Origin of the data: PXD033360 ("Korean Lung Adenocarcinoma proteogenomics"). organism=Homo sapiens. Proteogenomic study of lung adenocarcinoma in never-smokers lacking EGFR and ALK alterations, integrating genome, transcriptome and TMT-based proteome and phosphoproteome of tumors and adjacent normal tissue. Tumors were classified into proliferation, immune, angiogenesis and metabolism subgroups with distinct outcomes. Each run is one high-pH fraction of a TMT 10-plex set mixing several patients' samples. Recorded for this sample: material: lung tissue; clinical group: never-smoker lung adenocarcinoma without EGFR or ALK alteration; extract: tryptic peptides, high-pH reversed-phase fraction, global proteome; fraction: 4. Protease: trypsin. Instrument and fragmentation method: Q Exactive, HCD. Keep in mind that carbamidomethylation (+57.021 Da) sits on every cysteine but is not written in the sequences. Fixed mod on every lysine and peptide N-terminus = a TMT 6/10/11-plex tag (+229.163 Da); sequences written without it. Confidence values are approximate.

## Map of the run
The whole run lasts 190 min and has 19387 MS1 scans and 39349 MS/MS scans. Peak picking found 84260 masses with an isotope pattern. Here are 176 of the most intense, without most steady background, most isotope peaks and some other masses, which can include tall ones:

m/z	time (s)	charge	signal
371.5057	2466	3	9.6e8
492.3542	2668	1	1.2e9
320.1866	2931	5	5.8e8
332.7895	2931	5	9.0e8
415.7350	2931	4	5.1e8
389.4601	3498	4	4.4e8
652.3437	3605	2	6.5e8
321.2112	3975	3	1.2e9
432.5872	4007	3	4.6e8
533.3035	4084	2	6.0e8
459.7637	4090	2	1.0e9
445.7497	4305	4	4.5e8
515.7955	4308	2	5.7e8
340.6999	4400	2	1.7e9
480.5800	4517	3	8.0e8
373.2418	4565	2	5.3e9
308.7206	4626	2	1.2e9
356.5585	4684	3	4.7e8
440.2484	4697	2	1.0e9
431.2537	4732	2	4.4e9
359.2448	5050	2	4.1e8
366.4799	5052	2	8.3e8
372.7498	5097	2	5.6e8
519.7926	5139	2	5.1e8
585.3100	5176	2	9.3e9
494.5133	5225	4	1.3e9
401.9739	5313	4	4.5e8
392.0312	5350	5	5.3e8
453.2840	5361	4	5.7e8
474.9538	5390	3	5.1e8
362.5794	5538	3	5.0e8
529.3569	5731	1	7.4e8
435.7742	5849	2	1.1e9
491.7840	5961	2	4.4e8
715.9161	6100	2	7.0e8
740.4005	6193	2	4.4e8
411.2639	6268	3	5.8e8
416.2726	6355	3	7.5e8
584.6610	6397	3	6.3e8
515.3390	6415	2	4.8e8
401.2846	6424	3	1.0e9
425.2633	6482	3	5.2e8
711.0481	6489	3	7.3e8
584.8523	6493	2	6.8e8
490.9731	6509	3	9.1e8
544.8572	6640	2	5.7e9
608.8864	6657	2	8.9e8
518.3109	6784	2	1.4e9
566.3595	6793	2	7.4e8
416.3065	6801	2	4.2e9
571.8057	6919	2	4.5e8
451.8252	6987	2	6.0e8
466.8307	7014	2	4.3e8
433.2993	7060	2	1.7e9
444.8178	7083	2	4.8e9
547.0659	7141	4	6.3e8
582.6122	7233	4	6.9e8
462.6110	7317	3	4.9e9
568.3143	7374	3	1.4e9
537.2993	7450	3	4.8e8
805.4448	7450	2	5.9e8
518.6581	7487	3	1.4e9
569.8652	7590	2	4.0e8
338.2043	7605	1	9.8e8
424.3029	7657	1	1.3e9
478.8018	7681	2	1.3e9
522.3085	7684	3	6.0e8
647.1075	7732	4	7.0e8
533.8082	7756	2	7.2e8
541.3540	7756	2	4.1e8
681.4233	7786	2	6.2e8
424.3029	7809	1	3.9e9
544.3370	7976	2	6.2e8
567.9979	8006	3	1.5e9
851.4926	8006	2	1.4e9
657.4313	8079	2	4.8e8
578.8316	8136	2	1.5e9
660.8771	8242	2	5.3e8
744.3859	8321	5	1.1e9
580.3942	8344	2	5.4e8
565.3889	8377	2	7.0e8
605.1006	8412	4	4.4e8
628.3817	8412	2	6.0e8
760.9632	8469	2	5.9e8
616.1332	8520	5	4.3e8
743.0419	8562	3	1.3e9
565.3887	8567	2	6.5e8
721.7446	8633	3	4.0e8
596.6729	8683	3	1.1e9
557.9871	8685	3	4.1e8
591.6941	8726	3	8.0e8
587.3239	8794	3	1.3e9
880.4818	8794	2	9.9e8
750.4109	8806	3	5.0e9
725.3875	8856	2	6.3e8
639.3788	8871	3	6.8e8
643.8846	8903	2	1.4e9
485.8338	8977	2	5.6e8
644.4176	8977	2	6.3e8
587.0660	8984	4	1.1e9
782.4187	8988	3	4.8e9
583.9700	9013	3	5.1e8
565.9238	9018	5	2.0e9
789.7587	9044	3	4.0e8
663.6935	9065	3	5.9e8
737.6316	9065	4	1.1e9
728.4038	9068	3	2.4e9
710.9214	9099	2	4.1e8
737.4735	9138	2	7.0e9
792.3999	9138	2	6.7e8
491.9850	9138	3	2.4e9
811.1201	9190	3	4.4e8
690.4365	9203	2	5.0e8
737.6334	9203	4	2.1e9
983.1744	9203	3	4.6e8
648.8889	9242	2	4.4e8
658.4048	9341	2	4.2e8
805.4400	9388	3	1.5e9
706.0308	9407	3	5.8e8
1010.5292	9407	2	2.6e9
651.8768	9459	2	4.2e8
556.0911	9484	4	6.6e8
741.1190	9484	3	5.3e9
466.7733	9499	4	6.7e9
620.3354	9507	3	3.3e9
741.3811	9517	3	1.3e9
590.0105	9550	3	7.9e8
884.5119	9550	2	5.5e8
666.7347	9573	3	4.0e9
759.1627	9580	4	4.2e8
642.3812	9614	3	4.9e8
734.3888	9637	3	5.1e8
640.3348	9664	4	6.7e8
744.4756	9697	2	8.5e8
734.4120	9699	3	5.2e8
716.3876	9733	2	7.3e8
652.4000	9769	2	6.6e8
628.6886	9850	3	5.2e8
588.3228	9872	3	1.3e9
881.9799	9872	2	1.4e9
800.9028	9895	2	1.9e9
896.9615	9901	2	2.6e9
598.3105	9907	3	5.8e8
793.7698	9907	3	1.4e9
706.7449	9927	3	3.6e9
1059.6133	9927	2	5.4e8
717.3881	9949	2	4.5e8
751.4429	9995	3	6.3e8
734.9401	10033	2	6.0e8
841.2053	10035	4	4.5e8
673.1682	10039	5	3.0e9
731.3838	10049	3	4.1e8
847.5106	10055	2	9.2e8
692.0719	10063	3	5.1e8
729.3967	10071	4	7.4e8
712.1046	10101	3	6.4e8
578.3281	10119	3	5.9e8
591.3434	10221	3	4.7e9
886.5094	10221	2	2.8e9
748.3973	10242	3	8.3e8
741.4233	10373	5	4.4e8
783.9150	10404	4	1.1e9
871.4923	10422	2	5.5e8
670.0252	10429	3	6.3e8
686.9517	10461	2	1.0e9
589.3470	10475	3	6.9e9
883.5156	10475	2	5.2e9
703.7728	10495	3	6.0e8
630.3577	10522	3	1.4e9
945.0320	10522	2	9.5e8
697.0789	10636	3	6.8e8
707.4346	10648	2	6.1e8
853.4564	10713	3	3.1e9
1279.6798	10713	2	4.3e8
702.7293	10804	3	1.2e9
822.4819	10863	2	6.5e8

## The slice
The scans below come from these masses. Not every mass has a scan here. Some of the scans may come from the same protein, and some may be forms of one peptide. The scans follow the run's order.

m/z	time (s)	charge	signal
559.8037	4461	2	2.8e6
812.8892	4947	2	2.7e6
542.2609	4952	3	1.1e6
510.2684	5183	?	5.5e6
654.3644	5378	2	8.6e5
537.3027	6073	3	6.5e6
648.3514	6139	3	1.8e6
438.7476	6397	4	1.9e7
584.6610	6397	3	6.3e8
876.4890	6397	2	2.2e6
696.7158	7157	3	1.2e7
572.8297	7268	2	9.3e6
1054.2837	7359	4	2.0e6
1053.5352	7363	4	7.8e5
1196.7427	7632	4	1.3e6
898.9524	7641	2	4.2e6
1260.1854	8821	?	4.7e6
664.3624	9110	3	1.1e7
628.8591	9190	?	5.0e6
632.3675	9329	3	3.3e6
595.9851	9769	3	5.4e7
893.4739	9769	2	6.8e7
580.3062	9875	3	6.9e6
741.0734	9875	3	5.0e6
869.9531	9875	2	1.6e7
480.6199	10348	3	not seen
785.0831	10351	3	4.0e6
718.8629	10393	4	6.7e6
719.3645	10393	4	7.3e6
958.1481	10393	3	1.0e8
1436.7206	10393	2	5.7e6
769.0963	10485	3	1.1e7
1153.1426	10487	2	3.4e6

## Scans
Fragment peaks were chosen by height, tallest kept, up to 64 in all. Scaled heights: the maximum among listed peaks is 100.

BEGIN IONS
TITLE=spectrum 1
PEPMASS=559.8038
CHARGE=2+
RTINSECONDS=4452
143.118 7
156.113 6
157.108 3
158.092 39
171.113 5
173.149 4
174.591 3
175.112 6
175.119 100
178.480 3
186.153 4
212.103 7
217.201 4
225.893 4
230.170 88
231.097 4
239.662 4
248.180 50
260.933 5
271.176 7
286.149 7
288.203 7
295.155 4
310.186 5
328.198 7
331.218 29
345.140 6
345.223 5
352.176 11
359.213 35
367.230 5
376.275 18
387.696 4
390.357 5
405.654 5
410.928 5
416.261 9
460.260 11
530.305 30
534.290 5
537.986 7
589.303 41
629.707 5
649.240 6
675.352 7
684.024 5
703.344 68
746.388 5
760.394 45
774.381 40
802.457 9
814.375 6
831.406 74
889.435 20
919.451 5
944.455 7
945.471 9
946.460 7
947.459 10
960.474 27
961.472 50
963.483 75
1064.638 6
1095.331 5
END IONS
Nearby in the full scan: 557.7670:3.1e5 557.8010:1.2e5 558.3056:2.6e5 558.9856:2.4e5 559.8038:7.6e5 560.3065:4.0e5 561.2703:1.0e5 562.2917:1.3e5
Likeliest peptide: ETENAGLR (0.99)
Labelled peaks:
- 143.118: internal GL-CO
- 157.108: y1-H2O
- 158.092: y1-NH3
- 171.113: internal GL
- 175.119: y1
- 230.170: cleaved tag
- 231.097: internal TE
- 271.176: y2-NH3
- 288.203: y2
- 328.198: y3-NH3
- 331.218: a1
- 345.140: internal TEN
- 345.223: y3
- 359.213: b1
- 416.261: y4
- 460.260: b2
- 530.305: y5
- 589.303: b3
- 675.352: a4
- 703.344: b4
- 746.388: a5
- 760.394: y7
- 774.381: b5
- 814.375: b6-NH3
- 831.406: b6

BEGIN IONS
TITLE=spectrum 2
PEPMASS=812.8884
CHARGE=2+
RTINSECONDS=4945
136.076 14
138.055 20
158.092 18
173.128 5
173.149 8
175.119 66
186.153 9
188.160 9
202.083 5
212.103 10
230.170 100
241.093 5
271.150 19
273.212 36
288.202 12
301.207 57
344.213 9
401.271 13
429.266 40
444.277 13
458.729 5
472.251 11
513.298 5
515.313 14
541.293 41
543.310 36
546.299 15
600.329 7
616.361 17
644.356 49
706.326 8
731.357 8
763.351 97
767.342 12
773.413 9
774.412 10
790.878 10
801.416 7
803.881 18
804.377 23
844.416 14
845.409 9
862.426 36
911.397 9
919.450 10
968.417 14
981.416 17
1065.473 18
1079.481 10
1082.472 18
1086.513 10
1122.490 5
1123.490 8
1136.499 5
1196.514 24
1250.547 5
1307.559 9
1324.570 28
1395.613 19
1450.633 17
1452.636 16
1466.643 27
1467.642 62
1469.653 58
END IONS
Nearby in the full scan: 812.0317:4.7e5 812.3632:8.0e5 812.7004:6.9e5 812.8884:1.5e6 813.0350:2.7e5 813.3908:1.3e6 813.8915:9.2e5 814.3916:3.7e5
Likeliest peptide: AQNTW[+31.9898]GCGNSLR (0.90)
Labelled peaks:
- 158.092: y1-NH3
- 175.119: y1
- 202.083: internal NS
- 230.170: cleaved tag
- 273.212: a1
- 288.202: y2
- 301.207: b1
- 401.271: a2
- 429.266: b2
- 472.251: y4-NH3
- 515.313: a3
- 543.310: b3
- 546.299: y5
- 616.361: a4
- 644.356: b4
- 706.326: y6
- 763.351: y7
- 803.881: prec-H2O^2
- 804.377: prec-NH3^2
- 844.416: b5-H2O
- 862.426: b5
- 919.450: b6
- 981.416: y8
- 1079.481: b7
- 1082.472: y9
- 1136.499: b8
- 1196.514: y10
- 1250.547: b9
- 1324.570: y11

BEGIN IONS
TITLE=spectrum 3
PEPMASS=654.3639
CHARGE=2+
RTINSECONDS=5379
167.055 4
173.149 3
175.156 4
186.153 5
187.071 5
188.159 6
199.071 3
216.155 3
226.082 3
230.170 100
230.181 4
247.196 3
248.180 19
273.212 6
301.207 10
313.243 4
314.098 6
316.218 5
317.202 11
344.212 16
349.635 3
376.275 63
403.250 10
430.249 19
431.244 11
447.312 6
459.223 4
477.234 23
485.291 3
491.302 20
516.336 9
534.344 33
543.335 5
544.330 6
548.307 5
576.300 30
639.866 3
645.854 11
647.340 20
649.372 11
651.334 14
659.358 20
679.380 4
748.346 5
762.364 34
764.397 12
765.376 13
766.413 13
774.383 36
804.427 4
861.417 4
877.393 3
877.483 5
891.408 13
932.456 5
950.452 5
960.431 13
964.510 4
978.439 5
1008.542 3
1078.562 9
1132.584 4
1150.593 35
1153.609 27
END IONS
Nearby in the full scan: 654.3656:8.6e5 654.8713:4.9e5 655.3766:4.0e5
Likeliest peptide: NSLDDSAK (0.99)
Labelled peaks:
- 230.170: cleaved tag
- 316.218: a1
- 344.212: b1
- 376.275: y1
- 403.250: a2
- 431.244: b2
- 447.312: y2
- 516.336: a3
- 534.344: y3
- 544.330: b3
- 645.854: prec-NH3^2
- 649.372: y4
- 659.358: b4
- 764.397: y5
- 774.383: b5
- 861.417: b6
- 877.483: y6
- 932.456: b7
- 964.510: y7

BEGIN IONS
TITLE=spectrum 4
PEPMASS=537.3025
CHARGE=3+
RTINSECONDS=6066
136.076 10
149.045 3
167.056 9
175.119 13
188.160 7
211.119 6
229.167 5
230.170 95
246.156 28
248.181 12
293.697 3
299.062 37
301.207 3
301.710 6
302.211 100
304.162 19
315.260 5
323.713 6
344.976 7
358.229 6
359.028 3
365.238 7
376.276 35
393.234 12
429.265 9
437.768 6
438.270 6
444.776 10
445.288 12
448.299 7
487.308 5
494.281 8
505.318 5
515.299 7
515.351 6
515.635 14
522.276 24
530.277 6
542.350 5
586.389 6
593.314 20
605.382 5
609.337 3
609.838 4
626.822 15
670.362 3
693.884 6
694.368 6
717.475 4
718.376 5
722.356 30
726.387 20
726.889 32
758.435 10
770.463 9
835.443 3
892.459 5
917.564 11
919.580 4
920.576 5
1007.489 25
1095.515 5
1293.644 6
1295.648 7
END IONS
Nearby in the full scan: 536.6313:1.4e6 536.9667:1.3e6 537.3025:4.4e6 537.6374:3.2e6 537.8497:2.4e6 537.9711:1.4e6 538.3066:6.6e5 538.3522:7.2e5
Likeliest peptide: YEAELGDARK (0.99)
Labelled peaks:
- 136.076: Imm-Y
- 230.170: cleaved tag
- 293.697: y3-NH3^2
- 302.211: y3^2
- 365.238: a1
- 376.276: y1
- 393.234: b1
- 444.776: y6^2
- 494.281: a2
- 515.351: y2-NH3
- 522.276: b2
- 586.389: y3-NH3
- 593.314: b3
- 609.337: y9^2
- 609.838: y9^2+i
- 722.356: b4
- 758.435: y5-NH3
- 835.443: b5
- 892.459: b6
- 1007.489: b7

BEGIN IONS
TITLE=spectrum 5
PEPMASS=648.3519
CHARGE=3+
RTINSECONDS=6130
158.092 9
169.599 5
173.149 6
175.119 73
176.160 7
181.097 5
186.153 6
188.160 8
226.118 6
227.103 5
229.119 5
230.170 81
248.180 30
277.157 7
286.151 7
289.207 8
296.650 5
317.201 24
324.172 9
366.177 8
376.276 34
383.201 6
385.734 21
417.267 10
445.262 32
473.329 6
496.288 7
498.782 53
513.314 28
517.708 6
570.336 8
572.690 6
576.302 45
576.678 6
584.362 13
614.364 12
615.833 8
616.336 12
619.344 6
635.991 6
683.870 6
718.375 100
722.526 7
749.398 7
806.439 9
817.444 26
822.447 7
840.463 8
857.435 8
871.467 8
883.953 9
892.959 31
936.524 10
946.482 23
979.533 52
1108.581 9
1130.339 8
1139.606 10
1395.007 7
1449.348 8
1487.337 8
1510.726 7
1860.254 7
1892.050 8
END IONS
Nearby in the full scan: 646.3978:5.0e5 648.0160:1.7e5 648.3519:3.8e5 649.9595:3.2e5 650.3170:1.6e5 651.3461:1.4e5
Likeliest peptide: SQMAAVEPERTPLQR at M+1 (0.99)
Labelled peaks:
- 158.092: y1-NH3
- 175.119: y1
- 227.103: internal EP
- 229.119: internal VE
- 230.170: cleaved tag
- 286.151: y2-NH3
- 289.207: a1
- 317.201: b1
- 383.201: internal PER
- 385.734: y6^2
- 417.267: a2
- 445.262: b2
- 496.288: y4-NH3
- 498.782: y8^2
- 513.314: y4
- 576.302: b3
- 614.364: y5
- 683.870: y12^2
- 718.375: b5
- 749.398: y13^2
- 817.444: b6
- 946.482: b7
- 979.533: y8-NH3
- 1108.581: y9-NH3

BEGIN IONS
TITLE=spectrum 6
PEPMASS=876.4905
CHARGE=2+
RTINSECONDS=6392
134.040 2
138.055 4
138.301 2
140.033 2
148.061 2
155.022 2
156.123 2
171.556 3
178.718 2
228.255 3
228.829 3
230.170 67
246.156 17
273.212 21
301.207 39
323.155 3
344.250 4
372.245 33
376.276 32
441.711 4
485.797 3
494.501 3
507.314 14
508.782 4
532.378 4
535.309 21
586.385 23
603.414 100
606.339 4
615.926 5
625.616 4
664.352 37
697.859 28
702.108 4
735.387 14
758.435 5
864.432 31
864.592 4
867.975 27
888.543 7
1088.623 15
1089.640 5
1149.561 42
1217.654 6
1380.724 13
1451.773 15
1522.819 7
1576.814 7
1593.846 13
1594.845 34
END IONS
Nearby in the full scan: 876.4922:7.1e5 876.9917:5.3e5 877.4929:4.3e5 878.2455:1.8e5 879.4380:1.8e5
Compared with scan 4, the neutral mass is about 142.08 Da heavier. Recurring here: scan 4's y1. Moved by the same mass: scan 4's b1 to 535.309 (b3 here), b2 to 664.352 (b4 here), b3 to 735.387 (b5 here), b4 to 864.432 (b6 here), b7 to 1149.561 (b9 here).
Likeliest peptide: AAYEAELGDARK (0.99)
Labelled peaks:
- 230.170: cleaved tag
- 273.212: a1
- 301.207: b1
- 344.250: a2
- 372.245: b2
- 376.276: y1
- 507.314: a3
- 532.378: y2
- 535.309: b3
- 586.385: y3-NH3
- 603.414: y3
- 664.352: b4
- 735.387: b5
- 758.435: y5-NH3
- 864.432: b6
- 867.975: prec-NH3^2
- 888.543: y6
- 1088.623: y8
- 1149.561: b9
- 1217.654: y9
- 1380.724: y10
- 1451.773: y11

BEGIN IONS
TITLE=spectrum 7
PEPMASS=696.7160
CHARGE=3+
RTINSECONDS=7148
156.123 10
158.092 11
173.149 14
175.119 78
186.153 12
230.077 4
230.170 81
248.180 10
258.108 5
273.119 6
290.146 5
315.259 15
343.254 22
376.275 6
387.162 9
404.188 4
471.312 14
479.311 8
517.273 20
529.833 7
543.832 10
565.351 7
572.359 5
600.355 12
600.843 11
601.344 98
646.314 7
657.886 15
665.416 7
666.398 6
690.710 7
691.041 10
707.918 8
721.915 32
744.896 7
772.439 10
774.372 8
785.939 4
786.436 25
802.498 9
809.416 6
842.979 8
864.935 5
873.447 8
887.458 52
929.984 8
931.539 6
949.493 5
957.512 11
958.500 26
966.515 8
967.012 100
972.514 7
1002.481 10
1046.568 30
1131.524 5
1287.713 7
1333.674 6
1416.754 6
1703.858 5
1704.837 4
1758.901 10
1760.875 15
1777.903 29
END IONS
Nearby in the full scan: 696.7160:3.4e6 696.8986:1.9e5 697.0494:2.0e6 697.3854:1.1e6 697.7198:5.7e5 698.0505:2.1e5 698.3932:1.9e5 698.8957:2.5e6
Likeliest peptide: LQEKEDLQELNDR (0.99)
Labelled peaks:
- 158.092: y1-NH3
- 175.119: y1
- 230.077: internal ND
- 230.170: cleaved tag
- 258.108: internal QE
- 273.119: y2-NH3
- 290.146: y2
- 315.259: a1
- 343.254: b1
- 387.162: y3-NH3
- 404.188: y3
- 471.312: b2
- 479.311: b4^2
- 517.273: y4
- 543.832: b5^2
- 572.359: a3
- 600.355: b3
- 601.344: b6^2
- 646.314: y5
- 657.886: b7^2
- 690.710: prec-H2O^3
- 691.041: prec-NH3^3
- 721.915: b8^2
- 744.896: y10^2
- 774.372: y6
- 786.436: b9^2
- 809.416: y11^2
- 842.979: b10^2
- 864.935: y12-NH3^2
- 873.447: y12^2
- 887.458: y7
- 957.512: b12^2
- 1002.481: y8
- 1131.524: y9

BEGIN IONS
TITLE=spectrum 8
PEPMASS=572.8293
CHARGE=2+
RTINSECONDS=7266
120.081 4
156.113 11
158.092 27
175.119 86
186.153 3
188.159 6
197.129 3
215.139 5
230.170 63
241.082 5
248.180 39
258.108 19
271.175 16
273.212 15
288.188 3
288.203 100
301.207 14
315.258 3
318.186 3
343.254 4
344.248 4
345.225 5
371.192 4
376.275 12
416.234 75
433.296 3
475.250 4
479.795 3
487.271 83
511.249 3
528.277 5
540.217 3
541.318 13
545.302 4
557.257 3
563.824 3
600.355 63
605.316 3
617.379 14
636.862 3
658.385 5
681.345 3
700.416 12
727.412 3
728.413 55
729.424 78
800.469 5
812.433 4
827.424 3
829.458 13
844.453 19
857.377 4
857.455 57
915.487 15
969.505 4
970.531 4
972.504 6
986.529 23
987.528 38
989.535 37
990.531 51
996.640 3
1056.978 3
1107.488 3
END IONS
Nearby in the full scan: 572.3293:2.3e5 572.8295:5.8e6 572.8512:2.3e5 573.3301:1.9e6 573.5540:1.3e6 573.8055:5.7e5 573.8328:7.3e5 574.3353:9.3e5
Likeliest peptide: ADALQELR (0.99)
Labelled peaks:
- 158.092: y1-NH3
- 175.119: y1
- 230.170: cleaved tag
- 258.108: internal QE
- 271.175: y2-NH3
- 273.212: a1
- 288.203: y2
- 301.207: b1
- 371.192: internal LQE
- 416.234: b2
- 487.271: b3
- 528.277: y4-NH3
- 545.302: y4
- 563.824: prec-H2O^2
- 600.355: b4
- 658.385: y5
- 700.416: a5
- 728.413: b5
- 729.424: y6
- 827.424: y7-NH3
- 829.458: a6
- 844.453: y7
- 857.455: b6
- 970.531: b7

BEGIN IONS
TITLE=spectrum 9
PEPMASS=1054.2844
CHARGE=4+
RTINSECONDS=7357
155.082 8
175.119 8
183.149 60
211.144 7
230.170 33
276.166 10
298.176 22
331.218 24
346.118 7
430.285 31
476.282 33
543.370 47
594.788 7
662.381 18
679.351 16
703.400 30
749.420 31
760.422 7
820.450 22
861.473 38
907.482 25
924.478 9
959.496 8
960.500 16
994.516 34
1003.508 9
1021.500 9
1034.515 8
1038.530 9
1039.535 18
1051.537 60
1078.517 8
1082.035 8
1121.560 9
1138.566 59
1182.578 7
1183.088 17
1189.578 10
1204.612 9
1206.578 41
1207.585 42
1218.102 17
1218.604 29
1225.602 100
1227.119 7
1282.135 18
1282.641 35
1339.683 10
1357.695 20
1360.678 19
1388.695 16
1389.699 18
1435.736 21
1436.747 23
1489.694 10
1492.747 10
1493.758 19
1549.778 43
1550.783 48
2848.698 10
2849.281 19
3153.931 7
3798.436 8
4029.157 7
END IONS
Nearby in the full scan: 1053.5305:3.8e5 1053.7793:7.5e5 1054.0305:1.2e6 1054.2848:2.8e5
Likeliest peptide: TVLCGTCGQPADKASASGSGAQVGGPISSGSSASSVTVTR at M+3 (0.99)
Labelled peaks:
- 155.082: internal GP
- 175.119: y1
- 183.149: internal PI-CO
- 211.144: internal PI
- 230.170: cleaved tag
- 276.166: y2
- 298.176: internal PIS
- 331.218: b1
- 346.118: internal CGQ
- 430.285: b2
- 476.282: y4
- 543.370: b3
- 662.381: y6
- 703.400: b4
- 749.420: y7
- 760.422: b5
- 820.450: y8
- 861.473: b6
- 907.482: y9
- 924.478: y20^2
- 959.496: b14^2
- 994.516: y10
- 1021.500: b7
- 1034.515: y11-NH3
- 1038.530: b16^2
- 1051.537: y11
- 1078.517: b8
- 1138.566: y12
- 1182.578: b20^2
- 1183.088: y27^2
- 1206.578: b9
- 1207.585: y13-H2O
- 1218.102: b21^2
- 1218.604: b21^2+i
- 1225.602: y13
- 1282.135: b22^2
- 1282.641: b22^2+i
- 1388.695: b25^2
- 1435.736: y15
- 1436.747: y15+i
- 1489.694: b12
- 1492.747: y16
- 1493.758: b27^2
- 1549.778: y17
- 1550.783: y17+i

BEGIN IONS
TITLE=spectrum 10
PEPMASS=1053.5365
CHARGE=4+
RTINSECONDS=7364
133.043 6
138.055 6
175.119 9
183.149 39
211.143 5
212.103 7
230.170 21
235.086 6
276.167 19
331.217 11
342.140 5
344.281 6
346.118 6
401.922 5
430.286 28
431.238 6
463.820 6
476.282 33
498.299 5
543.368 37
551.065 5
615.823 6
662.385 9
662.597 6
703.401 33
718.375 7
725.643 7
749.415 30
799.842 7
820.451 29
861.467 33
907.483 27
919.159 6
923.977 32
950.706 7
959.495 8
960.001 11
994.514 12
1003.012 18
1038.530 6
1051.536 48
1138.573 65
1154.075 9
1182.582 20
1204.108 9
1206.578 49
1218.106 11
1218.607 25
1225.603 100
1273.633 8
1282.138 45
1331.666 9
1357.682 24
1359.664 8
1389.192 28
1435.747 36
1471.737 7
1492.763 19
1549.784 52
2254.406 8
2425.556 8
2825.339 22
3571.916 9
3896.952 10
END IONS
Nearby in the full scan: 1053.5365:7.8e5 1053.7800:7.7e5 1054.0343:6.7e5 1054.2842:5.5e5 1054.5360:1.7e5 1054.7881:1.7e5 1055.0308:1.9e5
Likeliest peptide: TVLCGTCGQPADKASASGSGAQVGGPISSGSSASSVTVTR (0.99)
Labelled peaks:
- 133.043: Imm-C(cam)
- 175.119: y1
- 183.149: internal PI-CO
- 211.143: internal PI
- 212.103: internal GGP
- 230.170: cleaved tag
- 276.167: y2
- 331.217: b1
- 346.118: internal CGQ
- 430.286: b2
- 476.282: y4
- 543.368: b3
- 662.385: y6
- 703.401: b4
- 718.375: y15^2
- 749.415: y7
- 820.451: y8
- 861.467: b6
- 907.483: y9
- 923.977: b13^2
- 959.495: b14^2
- 960.001: b14^2+i
- 994.514: y10
- 1003.012: b15^2
- 1038.530: b16^2
- 1051.536: y11
- 1138.573: y12
- 1154.075: b19^2
- 1182.582: b20^2
- 1206.578: b9
- 1218.106: b21^2
- 1218.607: b21^2+i
- 1225.603: y13
- 1273.633: b22-NH3^2
- 1282.138: b22^2
- 1331.666: b23^2
- 1435.747: y15
- 1492.763: y16
- 1549.784: y17

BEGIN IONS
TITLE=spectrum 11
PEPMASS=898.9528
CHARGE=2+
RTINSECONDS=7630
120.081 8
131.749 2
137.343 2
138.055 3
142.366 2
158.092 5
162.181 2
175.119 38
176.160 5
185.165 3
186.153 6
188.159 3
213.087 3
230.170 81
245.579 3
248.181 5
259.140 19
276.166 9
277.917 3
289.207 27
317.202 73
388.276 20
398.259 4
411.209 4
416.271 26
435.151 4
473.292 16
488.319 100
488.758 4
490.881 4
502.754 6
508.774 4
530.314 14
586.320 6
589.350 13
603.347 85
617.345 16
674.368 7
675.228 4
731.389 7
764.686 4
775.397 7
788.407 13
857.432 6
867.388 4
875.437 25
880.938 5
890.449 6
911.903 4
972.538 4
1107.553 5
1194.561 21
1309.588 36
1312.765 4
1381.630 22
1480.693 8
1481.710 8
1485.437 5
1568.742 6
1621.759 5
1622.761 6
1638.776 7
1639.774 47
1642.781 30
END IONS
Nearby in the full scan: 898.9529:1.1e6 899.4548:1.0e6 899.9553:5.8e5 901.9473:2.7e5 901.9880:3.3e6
Likeliest peptide: SVGGSGGGSFGDN[+0.9840]LVTR (0.99)
Labelled peaks:
- 120.081: Imm-F
- 158.092: y1-NH3
- 175.119: y1
- 230.170: cleaved tag
- 259.140: y2-NH3
- 276.166: y2
- 289.207: a1
- 317.202: b1
- 388.276: a2
- 398.259: b2-H2O
- 416.271: b2
- 435.151: internal FGDN[+0.9840]
- 473.292: b3
- 488.319: y4
- 530.314: b4
- 586.320: y5-NH3
- 589.350: a5
- 603.347: y5
- 617.345: b5
- 674.368: b6
- 731.389: b7
- 775.397: y7
- 788.407: b8
- 857.432: b9-H2O
- 875.437: b9
- 890.449: prec-NH3^2
- 1194.561: b12
- 1309.588: b13
- 1381.630: y15
- 1480.693: y16

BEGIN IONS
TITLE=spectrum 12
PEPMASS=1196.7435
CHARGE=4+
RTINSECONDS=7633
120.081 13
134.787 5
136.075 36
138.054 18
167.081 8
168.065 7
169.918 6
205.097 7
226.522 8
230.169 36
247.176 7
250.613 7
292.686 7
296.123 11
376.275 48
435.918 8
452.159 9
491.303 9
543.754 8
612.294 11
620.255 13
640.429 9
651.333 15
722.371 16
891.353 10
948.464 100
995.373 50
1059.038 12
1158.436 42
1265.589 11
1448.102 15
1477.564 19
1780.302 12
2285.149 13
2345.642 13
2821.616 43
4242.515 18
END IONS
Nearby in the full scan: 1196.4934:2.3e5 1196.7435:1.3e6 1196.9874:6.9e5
Likeliest peptide: CDDCASGYFGNPSEVGGSCQPCQCHNNIDTTDPEACDK at M+3 (0.30); alternatively CDDCASGYFGN[+0.9840]PSEVGGSCQPCQCHNNIDTTDPEACDK at M+2 (0.25)
The 1 Da shift has two readings: isotope or deamidation.
Labelled peaks (best match):
- 120.081: Imm-F
- 136.075: Imm-Y
- 205.097: internal FG
- 230.169: cleaved tag
- 376.275: y1
- 491.303: y2
- 620.255: b3
- 651.333: y3
- 722.371: y4
- 948.464: y6
- 995.373: b7
- 1158.436: b8
- 1265.589: y9

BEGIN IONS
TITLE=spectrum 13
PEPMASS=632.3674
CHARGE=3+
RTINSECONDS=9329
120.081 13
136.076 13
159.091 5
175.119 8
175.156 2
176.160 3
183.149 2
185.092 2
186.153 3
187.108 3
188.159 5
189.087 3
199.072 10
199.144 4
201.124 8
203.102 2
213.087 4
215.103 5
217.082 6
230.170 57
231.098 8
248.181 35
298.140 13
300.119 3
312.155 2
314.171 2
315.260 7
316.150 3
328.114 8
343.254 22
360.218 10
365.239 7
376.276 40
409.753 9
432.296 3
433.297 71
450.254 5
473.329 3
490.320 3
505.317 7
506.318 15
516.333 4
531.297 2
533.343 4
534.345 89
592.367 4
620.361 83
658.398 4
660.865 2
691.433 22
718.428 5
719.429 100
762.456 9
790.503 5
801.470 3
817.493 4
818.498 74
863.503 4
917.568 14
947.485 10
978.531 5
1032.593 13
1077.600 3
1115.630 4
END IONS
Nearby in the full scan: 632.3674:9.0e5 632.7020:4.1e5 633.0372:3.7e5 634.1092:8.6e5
Likeliest peptide: LYNVVVDTEVTGK (0.99)
Labelled peaks:
- 136.076: Imm-Y
- 187.108: internal VD-CO
- 189.087: internal DT-CO
- 199.072: internal DT-H2O
- 199.144: internal VV
- 201.124: internal VT
- 203.102: internal TE-CO
- 213.087: internal TE-H2O
- 215.103: internal VD
- 217.082: internal DT
- 230.170: cleaved tag
- 231.098: internal TE
- 298.140: internal VDT-H2O
- 314.171: internal VVD
- 315.260: a1
- 316.150: internal VDT
- 343.254: b1
- 376.276: y1
- 433.297: y2
- 506.318: b2
- 516.333: y3-H2O
- 534.345: y3
- 592.367: a3
- 620.361: b3
- 691.433: a4
- 719.429: b4
- 762.456: y5
- 790.503: a5
- 801.470: b5-NH3
- 818.498: b5
- 863.503: y6
- 917.568: b6
- 978.531: y7
- 1032.593: b7
- 1077.600: y8
- 1115.630: b8-H2O

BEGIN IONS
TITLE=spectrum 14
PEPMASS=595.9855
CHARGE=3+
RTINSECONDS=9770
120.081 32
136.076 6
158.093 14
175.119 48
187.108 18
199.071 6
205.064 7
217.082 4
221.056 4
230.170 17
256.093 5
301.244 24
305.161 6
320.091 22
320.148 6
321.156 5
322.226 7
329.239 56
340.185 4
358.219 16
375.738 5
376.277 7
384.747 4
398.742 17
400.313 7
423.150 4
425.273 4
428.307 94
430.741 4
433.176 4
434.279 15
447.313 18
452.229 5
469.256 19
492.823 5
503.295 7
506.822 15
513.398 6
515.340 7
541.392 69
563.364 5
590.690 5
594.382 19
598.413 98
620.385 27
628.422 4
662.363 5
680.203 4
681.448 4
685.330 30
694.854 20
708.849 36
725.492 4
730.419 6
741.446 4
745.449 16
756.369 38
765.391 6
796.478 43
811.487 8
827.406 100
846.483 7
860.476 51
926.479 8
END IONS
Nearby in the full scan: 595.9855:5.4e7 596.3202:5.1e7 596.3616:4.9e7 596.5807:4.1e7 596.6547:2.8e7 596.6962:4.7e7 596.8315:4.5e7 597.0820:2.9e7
Likeliest peptide: VVIGM[+15.9949]DVAASEFFR (0.99)
Labelled peaks:
- 120.081: Imm-F
- 158.093: y1-NH3
- 175.119: y1
- 199.071: internal SE-H2O
- 205.064: internal GM[+15.9949]
- 217.082: internal SE
- 230.170: cleaved tag
- 301.244: a1
- 305.161: y2-NH3
- 320.091: internal GM[+15.9949]D
- 329.239: b1
- 400.313: a2
- 428.307: b2
- 433.176: internal IGM[+15.9949]D
- 452.229: y3-NH3
- 469.256: y3
- 513.398: a3
- 541.392: b3
- 598.413: b4
- 681.448: b5-CH4SO
- 685.330: y5
- 745.449: b5
- 756.369: y6
- 796.478: b6-CH4SO
- 827.406: y7
- 860.476: b6
- 926.479: y8

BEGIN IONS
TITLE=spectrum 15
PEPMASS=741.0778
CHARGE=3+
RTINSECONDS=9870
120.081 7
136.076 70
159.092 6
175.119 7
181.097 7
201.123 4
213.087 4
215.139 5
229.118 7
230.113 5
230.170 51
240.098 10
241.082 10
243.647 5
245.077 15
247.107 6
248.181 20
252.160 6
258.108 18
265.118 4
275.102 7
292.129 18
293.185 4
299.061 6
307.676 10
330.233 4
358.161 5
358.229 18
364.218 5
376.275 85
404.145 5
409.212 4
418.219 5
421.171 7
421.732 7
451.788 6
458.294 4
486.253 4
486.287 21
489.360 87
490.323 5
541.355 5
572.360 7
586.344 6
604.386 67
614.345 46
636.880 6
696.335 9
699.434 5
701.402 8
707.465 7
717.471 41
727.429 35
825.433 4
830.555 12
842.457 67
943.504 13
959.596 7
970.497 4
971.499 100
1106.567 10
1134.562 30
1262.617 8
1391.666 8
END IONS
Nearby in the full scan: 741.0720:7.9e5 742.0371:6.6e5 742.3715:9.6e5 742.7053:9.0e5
Likeliest peptide: QQQLDEYQELLDIK (0.99)
Labelled peaks:
- 136.076: Imm-Y
- 201.123: internal LD-CO
- 229.118: internal LD
- 230.113: internal QE-CO
- 230.170: cleaved tag
- 240.098: internal QE-H2O
- 245.077: internal DE
- 258.108: internal QE
- 292.129: internal YQ
- 330.233: a1
- 358.161: internal LDE
- 358.229: b1
- 376.275: y1
- 421.171: internal EYQ
- 458.294: a2
- 486.287: b2
- 489.360: y2
- 604.386: y3
- 614.345: b3
- 699.434: a4
- 717.471: y4
- 727.429: b4
- 825.433: b5-NH3
- 830.555: y5
- 842.457: b5
- 943.504: a6
- 959.596: y6
- 971.499: b6
- 1106.567: a7
- 1134.562: b7
- 1262.617: b8
- 1391.666: b9

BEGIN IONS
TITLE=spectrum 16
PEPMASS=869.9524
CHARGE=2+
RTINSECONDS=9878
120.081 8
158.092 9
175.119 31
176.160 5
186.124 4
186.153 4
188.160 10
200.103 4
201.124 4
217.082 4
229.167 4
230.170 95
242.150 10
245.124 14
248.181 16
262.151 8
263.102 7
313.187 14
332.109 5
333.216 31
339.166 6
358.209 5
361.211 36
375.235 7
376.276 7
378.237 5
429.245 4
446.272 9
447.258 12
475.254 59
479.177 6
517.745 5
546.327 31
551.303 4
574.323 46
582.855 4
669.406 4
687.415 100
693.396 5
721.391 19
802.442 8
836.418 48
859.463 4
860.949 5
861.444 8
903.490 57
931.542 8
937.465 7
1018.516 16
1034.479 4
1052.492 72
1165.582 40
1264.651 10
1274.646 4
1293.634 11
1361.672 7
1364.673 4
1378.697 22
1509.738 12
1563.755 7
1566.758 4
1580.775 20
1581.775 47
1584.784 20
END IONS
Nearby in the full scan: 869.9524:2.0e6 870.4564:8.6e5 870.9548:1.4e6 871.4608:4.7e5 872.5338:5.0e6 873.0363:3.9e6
Likeliest peptide: MNVFDTDLQALSR (0.99)
Labelled peaks:
- 120.081: Imm-F
- 158.092: y1-NH3
- 175.119: y1
- 200.103: internal QA
- 201.124: internal LS
- 217.082: internal DT
- 230.170: cleaved tag
- 242.150: internal LQ
- 245.124: y2-NH3
- 262.151: y2
- 263.102: internal FD
- 313.187: internal LQA
- 332.109: internal DTD
- 333.216: a1
- 358.209: y3-NH3
- 361.211: b1
- 375.235: y3
- 429.245: y4-NH3
- 446.272: y4
- 447.258: a2
- 475.254: b2
- 479.177: internal FDTD
- 546.327: a3
- 574.323: b3
- 669.406: y6-H2O
- 687.415: y6
- 693.396: a4
- 721.391: b4
- 802.442: y7
- 836.418: b5
- 860.949: prec-H2O^2
- 861.444: prec-NH3^2
- 903.490: y8
- 937.465: b6
- 1018.516: y9
- 1034.479: b7-H2O
- 1052.492: b7
- 1165.582: b8
- 1264.651: y11
- 1293.634: b9
- 1361.672: y12-NH3
- 1364.673: b10
- 1378.697: y12

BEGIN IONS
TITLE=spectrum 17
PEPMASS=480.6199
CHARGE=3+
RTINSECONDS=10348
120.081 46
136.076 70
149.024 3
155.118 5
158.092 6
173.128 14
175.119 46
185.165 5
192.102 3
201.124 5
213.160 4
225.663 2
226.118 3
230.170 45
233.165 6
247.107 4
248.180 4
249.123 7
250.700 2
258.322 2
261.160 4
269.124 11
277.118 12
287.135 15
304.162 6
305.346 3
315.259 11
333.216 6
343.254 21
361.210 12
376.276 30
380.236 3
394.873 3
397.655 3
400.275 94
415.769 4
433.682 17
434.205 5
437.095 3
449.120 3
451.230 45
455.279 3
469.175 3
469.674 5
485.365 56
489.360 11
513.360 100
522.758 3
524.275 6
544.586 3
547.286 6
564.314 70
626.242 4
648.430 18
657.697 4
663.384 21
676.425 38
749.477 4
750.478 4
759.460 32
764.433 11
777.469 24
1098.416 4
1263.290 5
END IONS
Likeliest peptide: LGIYTVLFER (0.99)
Labelled peaks:
- 120.081: Imm-F
- 136.076: Imm-Y
- 158.092: y1-NH3
- 173.128: internal TV-CO
- 175.119: y1
- 185.165: internal VL-CO
- 201.124: internal TV
- 213.160: internal VL
- 226.118: y3^2
- 230.170: cleaved tag
- 233.165: internal LF-CO
- 249.123: internal FE-CO
- 261.160: internal LF
- 277.118: internal FE
- 287.135: y2-NH3
- 304.162: y2
- 315.259: a1
- 343.254: b1
- 400.275: b2
- 434.205: y3-NH3
- 451.230: y3
- 485.365: a3
- 513.360: b3
- 547.286: y4-NH3
- 564.314: y4
- 648.430: a4
- 663.384: y5
- 676.425: b4
- 749.477: a5
- 759.460: b5-H2O
- 764.433: y6
- 777.469: b5

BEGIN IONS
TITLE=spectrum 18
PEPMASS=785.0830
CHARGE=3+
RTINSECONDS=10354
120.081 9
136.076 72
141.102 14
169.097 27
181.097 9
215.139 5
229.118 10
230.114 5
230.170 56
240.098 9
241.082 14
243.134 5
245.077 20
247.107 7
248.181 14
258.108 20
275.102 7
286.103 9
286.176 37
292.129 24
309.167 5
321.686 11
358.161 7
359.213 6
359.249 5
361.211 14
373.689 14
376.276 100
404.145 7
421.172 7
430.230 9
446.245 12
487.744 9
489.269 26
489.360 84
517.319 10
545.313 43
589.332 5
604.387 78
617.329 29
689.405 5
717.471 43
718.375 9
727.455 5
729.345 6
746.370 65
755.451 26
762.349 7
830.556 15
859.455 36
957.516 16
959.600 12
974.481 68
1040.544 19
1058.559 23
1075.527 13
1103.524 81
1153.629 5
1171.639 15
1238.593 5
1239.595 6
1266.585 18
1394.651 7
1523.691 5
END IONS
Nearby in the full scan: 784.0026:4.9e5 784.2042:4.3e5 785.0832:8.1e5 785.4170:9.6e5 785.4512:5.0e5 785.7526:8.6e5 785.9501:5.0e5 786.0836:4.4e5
Against scan 15, the neutral mass is about 132.02 Da heavier. Shared peaks include that scan's y1, y2, y3, y4, y5 and y6. Shifted by that mass: that scan's b3 to 746.370 (b4 here), b4 to 859.455 (b5 here), b5 to 974.481 (b6 here), b6 to 1103.524 (b7 here), b7 to 1266.585 (b8 here).
Likeliest peptide: MQQQ[+0.9840]LDEYQELLDIK (0.99)
Labelled peaks:
- 136.076: Imm-Y
- 215.139: internal Q[+0.9840]L-CO
- 229.118: internal LD
- 230.114: internal QQ[+0.9840]-CO
- 230.170: cleaved tag
- 243.134: internal Q[+0.9840]L
- 245.077: internal DE
- 258.108: internal QQ[+0.9840]
- 292.129: internal YQ
- 358.161: internal Q[+0.9840]LD
- 359.249: y1-NH3
- 361.211: b1
- 376.276: y1
- 421.172: internal EYQ
- 489.269: b2
- 489.360: y2
- 589.332: a3
- 604.387: y3
- 617.329: b3
- 717.471: y4
- 718.375: a4
- 729.345: b4-NH3
- 746.370: b4
- 830.556: y5
- 859.455: b5
- 959.600: y6
- 974.481: b6
- 1075.527: a7
- 1103.524: b7
- 1238.593: a8
- 1239.595: a8+i
- 1266.585: b8
- 1394.651: b9
- 1523.691: b10

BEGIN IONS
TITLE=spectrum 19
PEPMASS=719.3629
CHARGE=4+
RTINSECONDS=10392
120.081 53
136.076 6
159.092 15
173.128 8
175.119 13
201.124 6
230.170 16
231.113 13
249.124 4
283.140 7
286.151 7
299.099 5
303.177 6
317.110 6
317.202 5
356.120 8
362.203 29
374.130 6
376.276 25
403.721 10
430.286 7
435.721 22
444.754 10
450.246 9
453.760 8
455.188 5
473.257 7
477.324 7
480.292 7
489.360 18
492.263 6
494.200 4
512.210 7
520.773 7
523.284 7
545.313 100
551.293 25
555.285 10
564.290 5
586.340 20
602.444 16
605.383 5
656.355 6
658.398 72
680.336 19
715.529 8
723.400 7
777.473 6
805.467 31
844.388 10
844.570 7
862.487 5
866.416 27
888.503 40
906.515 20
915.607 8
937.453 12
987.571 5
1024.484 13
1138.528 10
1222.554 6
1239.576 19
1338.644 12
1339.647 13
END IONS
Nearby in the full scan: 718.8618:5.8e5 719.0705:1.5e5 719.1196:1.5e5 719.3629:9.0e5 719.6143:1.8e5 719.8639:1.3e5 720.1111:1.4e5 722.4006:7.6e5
Likeliest peptide: SLDIFTVGGSGDGVVTNSAWETFQR at M+2 (0.99)
Labelled peaks:
- 120.081: Imm-F
- 159.092: Imm-W
- 173.128: internal TV-CO
- 175.119: y1
- 201.124: internal TV
- 230.170: cleaved tag
- 231.113: internal FT-H2O
- 249.124: internal FT
- 286.151: y2-NH3
- 303.177: y2
- 317.110: internal GSGD
- 317.202: b1
- 430.286: b2
- 450.246: y3
- 545.313: b3
- 551.293: y4
- 658.398: b4
- 680.336: y5
- 777.473: a5
- 805.467: b5
- 866.416: y6
- 888.503: b6-H2O
- 906.515: b6
- 937.453: y7
- 987.571: b7-H2O
- 1024.484: y8
- 1138.528: y9
- 1222.554: y10-NH3
- 1239.576: y10
- 1338.644: y11
- 1339.647: y11+i

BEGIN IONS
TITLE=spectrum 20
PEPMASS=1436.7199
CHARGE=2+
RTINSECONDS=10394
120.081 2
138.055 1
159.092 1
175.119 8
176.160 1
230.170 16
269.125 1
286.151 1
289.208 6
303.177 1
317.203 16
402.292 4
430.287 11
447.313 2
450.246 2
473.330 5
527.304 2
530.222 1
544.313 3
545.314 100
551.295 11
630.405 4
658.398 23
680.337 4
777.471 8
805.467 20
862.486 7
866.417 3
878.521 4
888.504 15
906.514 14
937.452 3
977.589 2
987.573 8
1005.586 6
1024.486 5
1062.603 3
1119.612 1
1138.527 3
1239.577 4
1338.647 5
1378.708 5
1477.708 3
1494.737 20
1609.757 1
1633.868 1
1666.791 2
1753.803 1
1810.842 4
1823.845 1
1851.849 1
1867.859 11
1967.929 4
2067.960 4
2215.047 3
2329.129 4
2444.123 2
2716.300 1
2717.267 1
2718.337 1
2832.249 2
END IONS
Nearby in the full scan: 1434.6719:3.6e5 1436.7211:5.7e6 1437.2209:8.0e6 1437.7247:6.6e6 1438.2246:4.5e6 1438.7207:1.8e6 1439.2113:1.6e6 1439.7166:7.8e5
Likeliest peptide: SLDIFTVGGSGDGVVTNSAWETFQR (0.99)
Labelled peaks:
- 120.081: Imm-F
- 159.092: Imm-W
- 175.119: y1
- 230.170: cleaved tag
- 286.151: y2-NH3
- 289.208: a1
- 303.177: y2
- 317.203: b1
- 402.292: a2
- 430.287: b2
- 450.246: y3
- 527.304: b3-H2O
- 545.314: b3
- 551.295: y4
- 630.405: a4
- 658.398: b4
- 680.337: y5
- 777.471: a5
- 805.467: b5
- 866.417: y6
- 878.521: a6
- 888.504: b6-H2O
- 906.514: b6
- 937.452: y7
- 977.589: a7
- 987.573: b7-H2O
- 1005.586: b7
- 1024.486: y8
- 1062.603: b8
- 1138.527: y9
- 1239.577: y10
- 1338.647: y11
- 1378.708: b12
- 1477.708: y13-NH3
- 1494.737: y13
- 1609.757: y14
- 1633.868: b15
- 1666.791: y15
- 1753.803: y16
- 1810.842: y17
- 1867.859: y18
- 2067.960: y20
- 2215.047: y21

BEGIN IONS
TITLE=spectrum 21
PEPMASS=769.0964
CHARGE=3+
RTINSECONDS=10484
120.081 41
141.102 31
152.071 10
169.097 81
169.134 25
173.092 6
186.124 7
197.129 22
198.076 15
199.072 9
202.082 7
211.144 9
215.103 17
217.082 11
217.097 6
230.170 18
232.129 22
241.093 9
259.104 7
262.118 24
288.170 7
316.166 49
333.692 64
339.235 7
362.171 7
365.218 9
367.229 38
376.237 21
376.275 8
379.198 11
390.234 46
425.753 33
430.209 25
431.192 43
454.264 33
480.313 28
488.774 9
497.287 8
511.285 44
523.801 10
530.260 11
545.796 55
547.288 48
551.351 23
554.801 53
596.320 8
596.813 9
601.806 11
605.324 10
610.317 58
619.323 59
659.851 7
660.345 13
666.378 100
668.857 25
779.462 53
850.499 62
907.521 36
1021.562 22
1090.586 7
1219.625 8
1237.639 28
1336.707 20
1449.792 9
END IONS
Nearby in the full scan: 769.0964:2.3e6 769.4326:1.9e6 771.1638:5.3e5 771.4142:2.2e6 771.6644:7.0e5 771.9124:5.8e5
Likeliest peptide: HIADLAGNSEVILPVPAFNV (0.99)
Labelled peaks:
- 120.081: Imm-F
- 141.102: internal PA-CO
- 169.097: internal PA
- 169.134: internal PV-CO
- 197.129: internal PV
- 199.072: internal SE-H2O
- 202.082: internal NS
- 211.144: internal LP
- 215.103: y2-NH3
- 217.082: internal SE
- 230.170: cleaved tag
- 232.129: y2
- 241.093: internal GNS-H2O
- 259.104: internal GNS
- 262.118: internal FN
- 316.166: internal PAF
- 333.692: b4^2
- 339.235: a1
- 362.171: y3-NH3
- 365.218: internal PVPA
- 367.229: b1
- 379.198: y3
- 390.234: b5^2
- 425.753: b6^2
- 430.209: internal PAFN
- 454.264: b7^2
- 480.313: b2
- 511.285: b8^2
- 530.260: y5-NH3
- 545.796: b9-H2O^2
- 547.288: y5
- 551.351: b3
- 554.801: b9^2
- 610.317: b10-H2O^2
- 619.323: b10^2
- 659.851: b11-H2O^2
- 660.345: b11-NH3^2
- 666.378: b4
- 668.857: b11^2
- 779.462: b5
- 850.499: b6
- 907.521: b7
- 1021.562: b8
- 1090.586: b9-H2O
- 1219.625: b10-H2O
- 1237.639: b10
- 1336.707: b11
- 1449.792: b12

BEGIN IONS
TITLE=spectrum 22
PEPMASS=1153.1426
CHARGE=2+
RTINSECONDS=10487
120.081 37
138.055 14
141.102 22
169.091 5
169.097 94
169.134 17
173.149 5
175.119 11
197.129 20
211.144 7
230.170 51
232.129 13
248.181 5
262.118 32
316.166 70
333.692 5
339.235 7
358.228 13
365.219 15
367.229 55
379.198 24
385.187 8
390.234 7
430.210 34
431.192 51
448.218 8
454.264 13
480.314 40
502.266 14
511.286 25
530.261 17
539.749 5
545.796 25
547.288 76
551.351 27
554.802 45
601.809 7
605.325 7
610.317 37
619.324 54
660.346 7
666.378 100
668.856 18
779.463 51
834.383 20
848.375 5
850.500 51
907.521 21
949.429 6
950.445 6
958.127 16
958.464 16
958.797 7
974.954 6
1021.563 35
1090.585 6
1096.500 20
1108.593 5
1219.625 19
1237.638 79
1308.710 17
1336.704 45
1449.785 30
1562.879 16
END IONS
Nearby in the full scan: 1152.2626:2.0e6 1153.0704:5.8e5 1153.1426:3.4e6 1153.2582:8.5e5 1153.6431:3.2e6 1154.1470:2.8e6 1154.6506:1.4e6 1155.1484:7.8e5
Same neutral mass as scan 21, in a different charge state and at about the same time. Recurring here: that scan's b10, b10^2, b11, b11^2, b12, y2, y3 and y5.
Likeliest peptide: HIADLAGNSEVILPVPAFNV (0.99)
Labelled peaks:
- 120.081: Imm-F
- 141.102: internal PA-CO
- 169.097: internal PA
- 169.134: internal PV-CO
- 197.129: internal PV
- 211.144: internal LP
- 230.170: cleaved tag
- 232.129: y2
- 262.118: internal FN
- 316.166: internal PAF
- 339.235: a1
- 365.219: internal PVPA
- 367.229: b1
- 379.198: y3
- 430.210: internal PAFN
- 480.314: b2
- 530.261: y5-NH3
- 547.288: y5
- 551.351: b3
- 610.317: b10-H2O^2
- 619.324: b10^2
- 660.346: b11-NH3^2
- 666.378: b4
- 668.856: b11^2
- 779.463: b5
- 850.500: b6
- 907.521: b7
- 1021.563: b8
- 1090.585: b9-H2O
- 1108.593: b9
- 1219.625: b10-H2O
- 1237.638: b10
- 1308.710: a11
- 1336.704: b11
- 1449.785: b12
- 1562.879: b13

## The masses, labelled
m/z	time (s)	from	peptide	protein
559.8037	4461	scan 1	ETENAGLR	LMNA
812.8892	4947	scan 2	AQNTW[+31.9898]GCGNSLR	LMNA
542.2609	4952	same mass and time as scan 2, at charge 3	AQNTW[+31.9898]GCGNSLR	LMNA
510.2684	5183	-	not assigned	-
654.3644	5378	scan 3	NSLDDSAK	SPCS2
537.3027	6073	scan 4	YEAELGDARK	LMNA
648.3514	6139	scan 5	SQMAAVEPERTPLQR at M+1	ATP2A3
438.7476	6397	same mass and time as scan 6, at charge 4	AAYEAELGDARK	LMNA
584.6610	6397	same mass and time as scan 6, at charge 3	AAYEAELGDARK	LMNA
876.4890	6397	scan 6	AAYEAELGDARK	LMNA
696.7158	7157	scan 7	LQEKEDLQELNDR	LMNA
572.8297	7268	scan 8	ADALQELR	LMNA
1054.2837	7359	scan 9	TVLCGTCGQPADKASASGSGAQVGGPISSGSSASSVTVTR at M+3	LMNA
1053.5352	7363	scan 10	TVLCGTCGQPADKASASGSGAQVGGPISSGSSASSVTVTR	LMNA
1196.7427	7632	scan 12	CDDCASGYFGNPSEVGGSCQPCQCHNNIDTTDPEACDK at M+3 (only a guess)	LAMB1, if the peptide is right
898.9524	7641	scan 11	SVGGSGGGSFGDN[+0.9840]LVTR	LMNA
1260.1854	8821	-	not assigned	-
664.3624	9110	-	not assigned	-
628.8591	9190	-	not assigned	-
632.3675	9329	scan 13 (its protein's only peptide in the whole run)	LYNVVVDTEVTGK	SMC2 (rests on one peptide)
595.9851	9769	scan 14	VVIGM[+15.9949]DVAASEFFR	ENO1
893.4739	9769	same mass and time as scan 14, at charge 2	VVIGM[+15.9949]DVAASEFFR	ENO1
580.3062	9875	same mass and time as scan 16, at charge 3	MNVFDTDLQALSR	ATP2A3
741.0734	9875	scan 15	QQQLDEYQELLDIK	LMNA
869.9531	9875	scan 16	MNVFDTDLQALSR	ATP2A3
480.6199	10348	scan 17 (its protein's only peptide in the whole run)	LGIYTVLFER	SLC25A11 (rests on one peptide)
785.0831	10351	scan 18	MQQQ[+0.9840]LDEYQELLDIK	LMNA
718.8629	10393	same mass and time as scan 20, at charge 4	SLDIFTVGGSGDGVVTNSAWETFQR	LAMB1
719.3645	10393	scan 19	SLDIFTVGGSGDGVVTNSAWETFQR at M+2	LAMB1
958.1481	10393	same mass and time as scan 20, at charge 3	SLDIFTVGGSGDGVVTNSAWETFQR	LAMB1
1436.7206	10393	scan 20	SLDIFTVGGSGDGVVTNSAWETFQR	LAMB1
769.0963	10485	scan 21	HIADLAGNSEVILPVPAFNV	ENO1
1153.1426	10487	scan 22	HIADLAGNSEVILPVPAFNV	ENO1

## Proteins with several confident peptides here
- Scans 1, 2, 4, 6, 7, 8, 9, 10, 11, 15 and 18: 10 peptides of Prelamin-A/C (LMNA, P02545). These scans cover residues 29-41, 53-60, 79-90, 242-249, 352-366, 516-527, 585-624 and 628-644 of its 664 residues.
- Scans 5 and 16: 2 peptides of Sarcoplasmic/endoplasmic reticulum calcium ATPase 3 (ATP2A3, Q93084). These scans cover residues 237-251 and 452-464 of its 999 residues.
- Scans 14, 21 and 22: 2 peptides of Alpha-enolase (ENO1, P06733). These scans cover residues 133-152 and 240-253 of its 434 residues.